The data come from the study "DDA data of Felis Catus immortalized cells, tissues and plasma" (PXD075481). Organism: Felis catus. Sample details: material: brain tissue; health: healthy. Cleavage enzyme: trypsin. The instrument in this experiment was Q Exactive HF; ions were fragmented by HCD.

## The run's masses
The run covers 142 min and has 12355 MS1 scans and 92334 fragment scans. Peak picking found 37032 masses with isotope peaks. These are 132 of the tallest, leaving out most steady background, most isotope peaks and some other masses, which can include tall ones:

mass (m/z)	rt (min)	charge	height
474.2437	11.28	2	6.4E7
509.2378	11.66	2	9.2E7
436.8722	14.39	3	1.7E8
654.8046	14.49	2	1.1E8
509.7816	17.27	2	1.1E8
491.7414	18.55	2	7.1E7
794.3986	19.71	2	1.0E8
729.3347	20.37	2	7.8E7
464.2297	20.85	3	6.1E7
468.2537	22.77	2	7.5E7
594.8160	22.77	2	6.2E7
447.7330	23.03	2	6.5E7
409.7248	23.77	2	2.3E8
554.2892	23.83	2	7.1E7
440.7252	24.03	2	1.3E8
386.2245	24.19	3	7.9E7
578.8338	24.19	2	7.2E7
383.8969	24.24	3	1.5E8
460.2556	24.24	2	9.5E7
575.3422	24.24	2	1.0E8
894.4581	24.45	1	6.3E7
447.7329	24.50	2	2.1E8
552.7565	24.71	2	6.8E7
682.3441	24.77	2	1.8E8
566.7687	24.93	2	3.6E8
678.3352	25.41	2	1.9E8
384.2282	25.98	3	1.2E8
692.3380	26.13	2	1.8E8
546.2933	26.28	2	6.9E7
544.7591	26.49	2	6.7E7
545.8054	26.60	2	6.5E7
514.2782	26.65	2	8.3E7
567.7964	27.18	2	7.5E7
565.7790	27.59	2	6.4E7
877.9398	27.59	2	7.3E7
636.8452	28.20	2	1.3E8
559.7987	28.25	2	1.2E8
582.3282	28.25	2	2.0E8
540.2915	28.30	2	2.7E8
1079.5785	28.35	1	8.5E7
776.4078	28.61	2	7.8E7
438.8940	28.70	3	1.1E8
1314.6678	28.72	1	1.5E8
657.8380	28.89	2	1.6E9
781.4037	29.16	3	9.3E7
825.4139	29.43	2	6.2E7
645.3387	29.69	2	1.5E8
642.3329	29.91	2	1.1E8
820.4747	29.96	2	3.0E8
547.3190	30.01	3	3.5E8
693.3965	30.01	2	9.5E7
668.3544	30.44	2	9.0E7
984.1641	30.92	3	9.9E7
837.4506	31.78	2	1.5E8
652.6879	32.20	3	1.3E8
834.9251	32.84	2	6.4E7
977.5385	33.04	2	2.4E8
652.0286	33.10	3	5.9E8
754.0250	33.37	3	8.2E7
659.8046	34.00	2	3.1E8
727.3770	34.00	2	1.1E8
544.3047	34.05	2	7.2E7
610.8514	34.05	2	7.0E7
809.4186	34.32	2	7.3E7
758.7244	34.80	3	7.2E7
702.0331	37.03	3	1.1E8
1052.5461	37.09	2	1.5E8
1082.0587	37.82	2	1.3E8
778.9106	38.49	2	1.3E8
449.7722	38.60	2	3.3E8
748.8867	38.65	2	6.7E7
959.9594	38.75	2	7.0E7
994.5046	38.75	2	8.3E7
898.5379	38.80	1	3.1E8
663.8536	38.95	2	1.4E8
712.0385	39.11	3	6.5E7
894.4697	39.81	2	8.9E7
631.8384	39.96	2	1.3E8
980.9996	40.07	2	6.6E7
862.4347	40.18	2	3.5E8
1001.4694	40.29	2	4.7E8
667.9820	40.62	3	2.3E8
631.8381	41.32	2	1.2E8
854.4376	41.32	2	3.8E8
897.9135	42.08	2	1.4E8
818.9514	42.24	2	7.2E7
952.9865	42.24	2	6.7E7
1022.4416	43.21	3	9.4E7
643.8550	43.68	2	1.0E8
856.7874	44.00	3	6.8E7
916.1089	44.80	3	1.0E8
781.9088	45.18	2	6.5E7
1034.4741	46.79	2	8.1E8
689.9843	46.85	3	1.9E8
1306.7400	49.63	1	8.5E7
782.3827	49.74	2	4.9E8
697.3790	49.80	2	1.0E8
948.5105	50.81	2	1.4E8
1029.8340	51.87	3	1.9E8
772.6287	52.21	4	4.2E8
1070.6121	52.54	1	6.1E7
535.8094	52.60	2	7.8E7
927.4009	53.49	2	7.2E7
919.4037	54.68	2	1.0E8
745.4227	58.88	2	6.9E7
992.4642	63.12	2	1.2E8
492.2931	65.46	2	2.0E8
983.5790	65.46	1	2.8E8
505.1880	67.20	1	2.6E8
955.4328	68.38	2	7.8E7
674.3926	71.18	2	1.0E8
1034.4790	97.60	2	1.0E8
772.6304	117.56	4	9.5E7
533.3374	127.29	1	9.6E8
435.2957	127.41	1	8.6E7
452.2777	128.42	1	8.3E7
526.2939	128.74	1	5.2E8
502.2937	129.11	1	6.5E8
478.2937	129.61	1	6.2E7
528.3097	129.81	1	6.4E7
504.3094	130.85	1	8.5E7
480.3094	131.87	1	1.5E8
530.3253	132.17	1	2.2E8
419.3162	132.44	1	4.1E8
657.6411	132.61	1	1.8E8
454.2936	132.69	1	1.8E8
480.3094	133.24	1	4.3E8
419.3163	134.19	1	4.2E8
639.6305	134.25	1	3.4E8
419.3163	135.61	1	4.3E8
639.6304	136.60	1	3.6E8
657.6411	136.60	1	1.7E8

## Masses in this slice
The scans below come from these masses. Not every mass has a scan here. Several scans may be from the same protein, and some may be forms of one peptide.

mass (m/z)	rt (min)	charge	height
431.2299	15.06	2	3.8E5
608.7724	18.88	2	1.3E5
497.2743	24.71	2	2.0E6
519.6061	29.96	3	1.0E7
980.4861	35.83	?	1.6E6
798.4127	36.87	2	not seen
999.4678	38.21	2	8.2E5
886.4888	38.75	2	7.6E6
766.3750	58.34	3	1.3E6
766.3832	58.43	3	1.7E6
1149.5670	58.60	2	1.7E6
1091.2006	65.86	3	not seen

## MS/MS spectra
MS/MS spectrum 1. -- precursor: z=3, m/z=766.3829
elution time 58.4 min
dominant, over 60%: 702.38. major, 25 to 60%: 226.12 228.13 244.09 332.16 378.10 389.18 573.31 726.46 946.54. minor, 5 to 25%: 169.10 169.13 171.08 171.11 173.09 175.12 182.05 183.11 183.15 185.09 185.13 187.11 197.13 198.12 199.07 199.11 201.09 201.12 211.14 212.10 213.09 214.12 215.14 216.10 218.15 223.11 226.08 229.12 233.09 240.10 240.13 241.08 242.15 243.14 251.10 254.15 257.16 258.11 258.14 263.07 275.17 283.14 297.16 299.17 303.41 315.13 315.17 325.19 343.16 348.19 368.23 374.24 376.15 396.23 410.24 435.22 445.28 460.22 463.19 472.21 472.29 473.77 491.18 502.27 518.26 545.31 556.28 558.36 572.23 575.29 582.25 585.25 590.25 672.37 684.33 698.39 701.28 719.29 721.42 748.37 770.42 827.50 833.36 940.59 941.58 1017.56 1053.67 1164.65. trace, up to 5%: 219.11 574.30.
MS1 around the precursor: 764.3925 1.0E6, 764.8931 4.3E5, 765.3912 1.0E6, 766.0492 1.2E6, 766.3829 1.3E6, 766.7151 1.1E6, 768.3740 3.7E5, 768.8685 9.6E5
Peaks accounted for: y2 +QK 275.17, y3 +V 374.24, y4 +A 445.28, y5 +L 558.36, y6 +Y 721.42, y8 +PQ 946.54, y8^2+ 473.77, y9 +A 1017.56, y10 +F 1164.65, b2 +DM(ox) 263.07, b3 +D 378.10, b4 +L 491.18, b5 +V 590.25, b6 +E 719.29, y2-H2O 257.16, y2-NH3 258.14, y10-NH3^2+ 574.30, b2-CH4SO 199.07, b5-H2O 572.23, b6-H2O 701.28, a4 463.19, int. APQ 297.16, int. AVQ 299.17, int. NEA 315.13, int. EVN 343.16, int. YLA 348.19, int. M(ox)DL 376.15, int. PQY 389.18, int. APQY 460.22, int. PQYLA 573.31, int. PQYLAV 672.37
Plausible peptides:
#1 DM(ox)DLVEVNEAFAPQYLAVQK via the M+1 peak: 90%
#2 DM(ox)DLVEVN(deam)EAFAPQYLAVQK: 10%
The 1 Da shift has two readings: isotope or deamidation.

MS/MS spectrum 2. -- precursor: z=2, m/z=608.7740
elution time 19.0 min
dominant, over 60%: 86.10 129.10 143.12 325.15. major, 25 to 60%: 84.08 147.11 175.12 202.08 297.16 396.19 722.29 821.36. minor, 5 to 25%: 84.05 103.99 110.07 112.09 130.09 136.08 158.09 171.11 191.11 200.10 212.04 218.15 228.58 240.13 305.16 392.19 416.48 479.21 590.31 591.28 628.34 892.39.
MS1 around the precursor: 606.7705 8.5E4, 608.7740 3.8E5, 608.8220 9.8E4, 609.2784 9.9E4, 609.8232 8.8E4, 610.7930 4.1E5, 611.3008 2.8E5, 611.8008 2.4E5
Peaks accounted for: y1 +R 175.12, y4 +SC(cam)G 479.21, y6 +NE 722.29, y7 +V 821.36, y8 +A 892.39, b3 +(pyro)-QNV 325.15, b4 +A 396.19, y1-NH3 158.09, b6-H2O 591.28, a1 84.05, a3 297.16, int. VA-CO 143.12, int. VA 171.11, imm(R-NH3) 112.09
Plausible peptides:
#1 (pyro)-QNVAVNESC(cam)GR: 99%

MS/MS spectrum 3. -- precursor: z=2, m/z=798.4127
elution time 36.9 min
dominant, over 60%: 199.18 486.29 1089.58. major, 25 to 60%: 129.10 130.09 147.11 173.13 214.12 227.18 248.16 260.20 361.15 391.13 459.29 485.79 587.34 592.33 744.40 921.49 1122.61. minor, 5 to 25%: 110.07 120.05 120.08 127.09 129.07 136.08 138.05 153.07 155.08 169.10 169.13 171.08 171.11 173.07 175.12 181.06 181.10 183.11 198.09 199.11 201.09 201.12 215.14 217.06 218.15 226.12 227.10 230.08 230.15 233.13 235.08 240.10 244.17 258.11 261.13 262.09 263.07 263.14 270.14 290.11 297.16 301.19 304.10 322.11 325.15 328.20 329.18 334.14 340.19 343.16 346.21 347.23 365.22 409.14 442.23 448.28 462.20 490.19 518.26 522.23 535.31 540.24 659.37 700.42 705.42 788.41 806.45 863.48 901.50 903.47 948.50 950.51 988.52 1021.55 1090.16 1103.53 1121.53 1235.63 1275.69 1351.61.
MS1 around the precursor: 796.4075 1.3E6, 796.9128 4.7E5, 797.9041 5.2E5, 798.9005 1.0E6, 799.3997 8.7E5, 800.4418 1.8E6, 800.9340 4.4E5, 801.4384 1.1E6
Peaks accounted for: y1 +K 147.11, y2 +L 260.20, y4 +PE 486.29, y5 +T 587.34, y6 +I 700.42, y7 +Y 863.48, y8 +S 950.51, y9 +A 1021.55, y10 +T 1122.61, b2 +VN 214.12, b3 +M(ox) 361.15, y1-H2O 129.10, y1-NH3 130.09, b3-CH4SO 297.16, int. PEL 340.19, imm(Y) 136.08
Plausible peptides:
#1 VNM(ox)ITASYITPELK: 99%
Further peaks fit a co-eluting peptide: SSM(ox)SVTSLEAELQAK (2+), giving y2 218.15, b3 322.11, y3 346.21, b4 409.14, y4 459.29, y6 659.37, y7 788.41, y8 901.50, y10 1089.58

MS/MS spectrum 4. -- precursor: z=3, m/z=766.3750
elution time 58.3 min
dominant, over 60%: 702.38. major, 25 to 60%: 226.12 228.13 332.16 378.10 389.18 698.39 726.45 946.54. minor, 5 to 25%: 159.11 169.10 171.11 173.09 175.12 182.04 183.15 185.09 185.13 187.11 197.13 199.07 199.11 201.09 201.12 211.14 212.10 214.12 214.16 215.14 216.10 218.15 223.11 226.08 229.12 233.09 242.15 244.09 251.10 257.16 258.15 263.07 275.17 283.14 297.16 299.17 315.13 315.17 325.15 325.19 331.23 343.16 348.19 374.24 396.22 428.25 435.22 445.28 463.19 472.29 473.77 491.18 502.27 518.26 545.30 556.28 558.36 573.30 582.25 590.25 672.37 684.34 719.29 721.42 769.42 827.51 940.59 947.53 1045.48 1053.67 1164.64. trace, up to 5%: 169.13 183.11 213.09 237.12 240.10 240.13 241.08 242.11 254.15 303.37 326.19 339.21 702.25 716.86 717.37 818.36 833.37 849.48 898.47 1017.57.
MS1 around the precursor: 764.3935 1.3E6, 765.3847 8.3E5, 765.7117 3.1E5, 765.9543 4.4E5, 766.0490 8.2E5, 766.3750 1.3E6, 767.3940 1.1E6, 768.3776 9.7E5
Peaks accounted for: y2 +QK 275.17, y3 +V 374.24, y4 +A 445.28, y5 +L 558.36, y6 +Y 721.42, y7 +Q 849.48, y8 +P 946.54, y8^2+ 473.77, y9 +A 1017.57, y10 +F 1164.64, b2 +DM(ox) 263.07, b3 +D 378.10, b4 +L 491.18, b5 +V 590.25, b6 +E 719.29, b7 +V 818.36, y2-H2O 257.16, y2-NH3 258.15, y4-NH3 428.25, b2-CH4SO 199.07, a4 463.19, int. APQ 297.16, int. AVQ 299.17, int. NEA 315.13, int. EVN-H2O 325.15, int. EVN 343.16, int. YLA 348.19, int. PQY 389.18, int. PQYLA 573.30, int. PQYLAV 672.37
Plausible peptides:
#1 DM(ox)DLVEVNEAFAPQYLAVQK via the M+1 peak: 55%
#2 DM(ox)DLVEVN(deam)EAFAPQYLAVQK: 45%
The 1 Da shift has two readings: isotope or deamidation.

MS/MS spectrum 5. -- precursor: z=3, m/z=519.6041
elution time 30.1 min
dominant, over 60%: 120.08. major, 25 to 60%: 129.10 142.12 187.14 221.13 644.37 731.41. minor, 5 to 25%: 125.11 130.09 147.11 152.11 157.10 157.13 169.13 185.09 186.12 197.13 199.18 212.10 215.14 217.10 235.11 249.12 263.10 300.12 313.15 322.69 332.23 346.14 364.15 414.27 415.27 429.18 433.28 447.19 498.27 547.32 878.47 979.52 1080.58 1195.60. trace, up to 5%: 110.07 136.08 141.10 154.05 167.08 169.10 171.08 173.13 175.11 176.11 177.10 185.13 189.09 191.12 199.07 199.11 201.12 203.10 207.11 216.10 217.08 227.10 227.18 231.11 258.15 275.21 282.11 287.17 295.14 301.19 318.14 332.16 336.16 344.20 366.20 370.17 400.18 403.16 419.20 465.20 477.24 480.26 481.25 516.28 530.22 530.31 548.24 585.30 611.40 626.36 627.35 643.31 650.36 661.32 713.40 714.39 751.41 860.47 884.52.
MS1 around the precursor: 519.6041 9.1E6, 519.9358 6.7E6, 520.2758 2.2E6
Peaks accounted for: no assignments
Plausible peptides: unidentified

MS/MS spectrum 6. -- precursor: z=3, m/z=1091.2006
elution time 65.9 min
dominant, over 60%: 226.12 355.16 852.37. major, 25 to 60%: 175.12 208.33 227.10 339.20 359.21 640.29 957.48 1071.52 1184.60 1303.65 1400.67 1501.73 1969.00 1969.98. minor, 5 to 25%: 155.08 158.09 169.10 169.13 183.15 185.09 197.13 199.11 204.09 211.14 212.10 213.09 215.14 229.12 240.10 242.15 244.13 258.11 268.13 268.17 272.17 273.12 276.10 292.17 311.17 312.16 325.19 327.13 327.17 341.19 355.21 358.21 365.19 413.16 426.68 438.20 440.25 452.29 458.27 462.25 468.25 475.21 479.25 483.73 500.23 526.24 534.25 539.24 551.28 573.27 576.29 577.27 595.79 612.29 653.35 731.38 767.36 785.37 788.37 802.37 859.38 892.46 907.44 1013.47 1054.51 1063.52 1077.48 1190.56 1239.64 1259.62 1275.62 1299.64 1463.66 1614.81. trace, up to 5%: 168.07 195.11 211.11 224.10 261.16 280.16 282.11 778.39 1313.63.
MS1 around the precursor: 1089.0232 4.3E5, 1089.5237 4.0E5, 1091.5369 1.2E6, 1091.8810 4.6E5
Peaks accounted for: y1 +R 175.12, y2 +P 272.17, y3 +S 359.21, y4 +V 458.27, y6 +C(cam)L 731.38, y8 +PE 957.48, y8^2+ 479.25, y9 +N 1071.52, y10 +I 1184.60, y11 +D 1299.64, y13 +TT 1501.73, y14 +I 1614.81, y17 +PEQ 1969.00, b2 +M(ox)Q 276.10, b3 +H 413.16, b4 +L 526.24, b5 +N 640.29, b7 +PD 852.37, b7^2+ 426.68, b8^2+ +P 475.21, b9 +Q 1077.48, b9^2+ 539.24, b10 +L 1190.56, b10^2+ 595.79, b11 +I 1303.65, b12 +P 1400.67, y1-NH3 158.09, y3-H2O 341.19, y9-NH3 1054.51, y22-NH3^2+ 1259.62, b2-CH4SO 212.10, b4-CH4SO 462.25, b7-CH4SO 788.37, a5 612.29, int. IP-CO 183.15, int. SP 185.09, int. IT-H2O 197.13, int. PE-CO 199.11, int. IP 211.14, int. PD 213.09, int. IT 215.14, int. PQ 226.12, int. PE 227.10, int. DI 229.12, int. EQ-H2O 240.10, int. QL 242.15, int. EQ 258.11, int. LNP 325.19, int. NPD 327.13, int. PQL 339.20, int. PEQ 355.16, int. HLN 365.19, int. PDPQ 438.20, int. PQLI 452.29, int. IPEQ 468.25, int. PDPQL 551.28
Plausible peptides:
#1 M(ox)QHLNPDPQLIPEQITTDINPEC(cam)LVSPR: 99%

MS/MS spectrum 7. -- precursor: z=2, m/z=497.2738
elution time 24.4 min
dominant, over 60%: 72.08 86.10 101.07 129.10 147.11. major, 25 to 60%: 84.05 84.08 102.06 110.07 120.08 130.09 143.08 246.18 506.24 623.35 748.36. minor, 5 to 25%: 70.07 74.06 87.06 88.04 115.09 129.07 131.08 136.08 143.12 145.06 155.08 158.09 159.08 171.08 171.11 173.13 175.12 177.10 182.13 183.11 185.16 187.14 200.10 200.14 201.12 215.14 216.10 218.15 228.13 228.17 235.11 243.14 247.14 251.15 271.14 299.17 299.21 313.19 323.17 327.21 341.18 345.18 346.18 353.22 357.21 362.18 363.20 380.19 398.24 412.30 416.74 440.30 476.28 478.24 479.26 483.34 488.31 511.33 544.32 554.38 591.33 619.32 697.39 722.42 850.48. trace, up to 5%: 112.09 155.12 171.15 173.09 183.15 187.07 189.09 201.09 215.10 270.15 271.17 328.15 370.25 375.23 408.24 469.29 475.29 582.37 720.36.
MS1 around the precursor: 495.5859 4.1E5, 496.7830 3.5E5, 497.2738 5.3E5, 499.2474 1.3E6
Peaks accounted for: y1 +K 147.11, y2 +V 246.18, y3 +E 375.23, y4 +L 488.31, y5^2+ +H 313.19, b5 506.24, b6 +L 619.32, b7 +E 748.36, y1-H2O 129.10, y1-NH3 130.09, y2-H2O 228.17, y3-H2O 357.21, a1 84.05, a5 478.24, a6 591.33, a7 720.36, int. HLE-H2O 362.18, int. HLE 380.19, int. VHLE 479.26, imm(V) 72.08, imm(T) 74.06, imm(K-NH3) 84.08, imm(L/I) 86.10, imm(Q) 101.07, imm(E) 102.06, imm(H) 110.07
Plausible peptides:
#1 (pyro)-QGTVHLEVK: 98%
Further peaks fit a co-eluting peptide: AAQVFISTR (2+), giving b2 143.08, y1 175.12, b3 271.14, y3 363.20, y4 476.28, y5 623.35, y6 722.42, y7 850.48

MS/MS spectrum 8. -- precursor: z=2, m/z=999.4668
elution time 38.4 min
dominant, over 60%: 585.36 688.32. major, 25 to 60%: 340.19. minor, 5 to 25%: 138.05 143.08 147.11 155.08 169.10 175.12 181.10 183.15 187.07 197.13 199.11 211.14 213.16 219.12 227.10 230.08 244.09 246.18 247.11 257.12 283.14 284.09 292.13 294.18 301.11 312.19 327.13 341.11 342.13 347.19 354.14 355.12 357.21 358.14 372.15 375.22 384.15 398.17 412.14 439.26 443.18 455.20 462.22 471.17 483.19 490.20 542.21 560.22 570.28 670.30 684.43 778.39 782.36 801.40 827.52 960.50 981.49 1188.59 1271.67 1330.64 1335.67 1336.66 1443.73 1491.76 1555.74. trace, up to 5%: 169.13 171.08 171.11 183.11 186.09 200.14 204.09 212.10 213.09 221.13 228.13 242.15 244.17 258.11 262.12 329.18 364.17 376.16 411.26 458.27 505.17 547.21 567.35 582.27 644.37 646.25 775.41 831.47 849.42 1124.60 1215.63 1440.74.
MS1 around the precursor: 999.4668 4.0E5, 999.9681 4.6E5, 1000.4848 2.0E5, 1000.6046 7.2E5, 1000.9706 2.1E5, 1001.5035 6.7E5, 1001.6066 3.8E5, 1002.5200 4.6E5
Peaks accounted for: y1 +K 147.11, y2 +V 246.18, y3 +E 375.22, y5 +PI 585.36, y6 +V 684.43, y7 +M(ox) 831.47, y8 +E 960.50, y10 +NN 1188.59, y11 +F 1335.67, y13 +GY 1555.74, b2 +AA 143.08, b3 +N 257.12, b4 +D 372.15, y3-H2O 357.21, y5-H2O 567.35, y10-CH4SO 1124.60, y11-CH4SO 1271.67, y13-CH4SO 1491.76, b4-H2O 354.14, b4-NH3 355.12, b6-NH3 483.19, b7-NH3 646.25, int. DAG 244.09, int. AGY 292.13, int. AND 301.11, int. PIE 340.19, int. NNE 358.14, int. VPIE 439.26, int. NEM(ox)V 490.20, int. NNEM(ox) 505.17
Plausible peptides:
#1 AANDAGYFNNEM(ox)VPIEVK: 99%

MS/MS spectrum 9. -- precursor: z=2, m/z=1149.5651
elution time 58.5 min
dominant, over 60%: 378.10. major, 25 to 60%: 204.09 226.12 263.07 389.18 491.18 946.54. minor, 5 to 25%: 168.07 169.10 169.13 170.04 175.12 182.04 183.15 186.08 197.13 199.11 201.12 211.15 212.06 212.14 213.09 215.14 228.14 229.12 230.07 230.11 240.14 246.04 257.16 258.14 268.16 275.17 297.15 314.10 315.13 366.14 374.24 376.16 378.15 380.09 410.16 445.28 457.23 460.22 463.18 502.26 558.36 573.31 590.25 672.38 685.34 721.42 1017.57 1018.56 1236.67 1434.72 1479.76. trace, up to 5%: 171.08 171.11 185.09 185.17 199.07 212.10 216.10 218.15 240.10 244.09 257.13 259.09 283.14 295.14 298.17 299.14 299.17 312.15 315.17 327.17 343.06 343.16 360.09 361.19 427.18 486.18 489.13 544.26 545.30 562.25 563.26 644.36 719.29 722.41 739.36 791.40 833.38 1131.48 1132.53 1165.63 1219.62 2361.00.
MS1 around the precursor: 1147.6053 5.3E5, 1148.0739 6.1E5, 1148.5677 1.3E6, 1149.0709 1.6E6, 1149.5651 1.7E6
Peaks accounted for: y2 +QK 275.17, y3 +V 374.24, y4 +A 445.28, y5 +L 558.36, y6 +Y 721.42, y9 +APQ(deam) 1018.56, y10 +F 1165.63, y11 +A 1236.67, y13 +NE 1479.76, b2 +DM(ox) 263.07, b3 +D 378.10, b4 +L 491.18, b5 +V 590.25, b6 +E 719.29, y2-H2O 257.16, y2-NH3 258.14, y11-NH3 1219.62, b2-CH4SO 199.07, b3-CH4SO 314.10, b3-H2O 360.09, b4-CH4SO 427.18, a4 463.18, a5 562.25, int. AVQ 299.17, int. NEA 315.13, int. EVN 343.16, int. M(ox)DL 376.16, int. DLVE 457.23, a5 iso1 563.26
Plausible peptides:
#1 DM(ox)DLVEVNEAFAPQ(deam)YLAVQK via the M+1 peak: 70%
#2 DM(ox)DLVEVN(deam)EAFAPQYLAVQK via the M+1 peak: 15%

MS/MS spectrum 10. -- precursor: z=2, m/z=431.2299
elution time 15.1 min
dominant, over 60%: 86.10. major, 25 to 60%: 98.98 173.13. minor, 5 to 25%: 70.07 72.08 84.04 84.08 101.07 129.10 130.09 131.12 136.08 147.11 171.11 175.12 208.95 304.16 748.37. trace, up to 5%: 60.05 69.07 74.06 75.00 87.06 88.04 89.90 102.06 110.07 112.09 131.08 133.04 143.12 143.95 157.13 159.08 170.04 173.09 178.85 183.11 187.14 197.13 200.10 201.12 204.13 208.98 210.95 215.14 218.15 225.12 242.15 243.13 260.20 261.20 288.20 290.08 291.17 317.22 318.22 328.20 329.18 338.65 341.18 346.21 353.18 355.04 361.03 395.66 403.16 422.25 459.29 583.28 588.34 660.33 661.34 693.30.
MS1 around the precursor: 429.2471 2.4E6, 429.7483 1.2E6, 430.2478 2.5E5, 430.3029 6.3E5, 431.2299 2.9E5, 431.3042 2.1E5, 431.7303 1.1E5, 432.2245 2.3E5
Peaks accounted for: y1 +K 147.11, y2 +A 218.15, y3 +Q 346.21, y4 +I 459.29, y5 +E 588.34, y6 +C(cam) 748.37, b3 +IC(cam)E 403.16, y1-H2O 129.10, y1-NH3 130.09, y2-NH3 201.12, y3-H2O 328.20, y3-NH3 329.18, imm(E-H2O) 84.04, imm(K-NH3) 84.08, imm(L/I) 86.10, imm(Q) 101.07, imm(E) 102.06, imm(C(cam)) 133.04
Plausible peptides:
#1 IC(cam)EIQAK: 99%

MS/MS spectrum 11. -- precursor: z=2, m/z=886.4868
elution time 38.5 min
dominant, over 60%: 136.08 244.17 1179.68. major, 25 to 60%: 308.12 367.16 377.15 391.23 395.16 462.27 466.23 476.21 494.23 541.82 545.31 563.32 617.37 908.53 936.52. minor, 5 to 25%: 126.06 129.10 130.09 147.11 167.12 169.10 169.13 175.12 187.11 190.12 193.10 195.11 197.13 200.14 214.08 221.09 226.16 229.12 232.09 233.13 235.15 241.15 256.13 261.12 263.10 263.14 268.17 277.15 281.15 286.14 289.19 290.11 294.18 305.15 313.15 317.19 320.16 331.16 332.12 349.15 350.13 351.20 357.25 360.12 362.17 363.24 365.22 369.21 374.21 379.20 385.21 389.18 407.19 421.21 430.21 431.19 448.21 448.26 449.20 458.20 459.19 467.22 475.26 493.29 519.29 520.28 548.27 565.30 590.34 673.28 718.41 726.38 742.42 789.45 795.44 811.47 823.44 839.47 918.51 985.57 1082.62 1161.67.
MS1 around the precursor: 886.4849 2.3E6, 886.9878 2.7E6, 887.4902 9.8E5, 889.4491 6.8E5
Peaks accounted for: y1 +K 147.11, y2 +P 244.17, y3 +I 357.25, y5 +PY 617.37, y6 +T 718.41, y7 +A 789.45, y9 +PV 985.57, y9^2+ 493.29, y10 +P 1082.62, y10^2+ 541.82, y11 +P 1179.68, y11^2+ 590.34, b2 +VS 187.11, b4 +SG 331.16, b5 +Y 494.23, y1-H2O 129.10, y1-NH3 130.09, y2-H2O 226.16, y11-H2O 1161.67, b2-H2O 169.10, b3-H2O 256.13, b4-H2O 313.15, b5-H2O 476.21, a5 466.23, int. SSG-H2O 214.08, int. SSG 232.09, int. PVA 268.17, int. SGY-H2O 290.11, int. VPP 294.18, int. SGY 308.12, int. GYV 320.16, int. TPY 362.17, int. PPVA 365.22, int. PVAT 369.21, int. VPPP 391.23, int. SSGY 395.16, int. SGYV 407.19, int. PPPVA 462.27, int. TPYI 475.26, int. PPPVAT 563.32, imm(Y) 136.08
Plausible peptides:
#1 VSSGYVPPPVATPYIPK: 99%

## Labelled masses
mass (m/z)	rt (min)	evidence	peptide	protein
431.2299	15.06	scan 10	IC(cam)EIQAK	BCAS1
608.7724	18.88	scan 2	(pyro)-QNVAVNESC(cam)GR	ZYX
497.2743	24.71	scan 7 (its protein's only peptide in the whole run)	(pyro)-QGTVHLEVK	TIMM21 (rests on one peptide)
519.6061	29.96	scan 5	unassigned	-
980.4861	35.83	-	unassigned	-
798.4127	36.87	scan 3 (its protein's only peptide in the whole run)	VNM(ox)ITASYITPELK	AASS (rests on one peptide)
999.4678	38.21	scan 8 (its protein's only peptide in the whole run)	AANDAGYFNNEM(ox)VPIEVK	ACAA2 (rests on one peptide)
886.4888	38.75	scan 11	VSSGYVPPPVATPYIPK	ZYX
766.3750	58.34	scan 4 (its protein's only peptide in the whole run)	DM(ox)DLVEVNEAFAPQYLAVQK via the M+1 peak (uncertain)	ACAA2 (rests on one peptide)
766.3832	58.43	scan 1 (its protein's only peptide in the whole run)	DM(ox)DLVEVNEAFAPQYLAVQK via the M+1 peak	ACAA2 (rests on one peptide)
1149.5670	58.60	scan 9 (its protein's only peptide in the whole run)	DM(ox)DLVEVNEAFAPQ(deam)YLAVQK via the M+1 peak (uncertain)	ACAA2 (rests on one peptide)
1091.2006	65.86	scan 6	M(ox)QHLNPDPQLIPEQITTDINPEC(cam)LVSPR	FERMT2

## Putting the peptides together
- Scans 1, 4, 8 and 9: 2 peptides of Acetyl-CoA acyltransferase 2 (ACAA2, A0ABI7Y556). These scans cover residues 192-209 and 313-332 of its 397 residues.
- Scans 2 and 11: 2 peptides of Zyxin (ZYX, A0ABI7YCF8). These scans cover residues 504-520 and 717-727 of its 913 residues.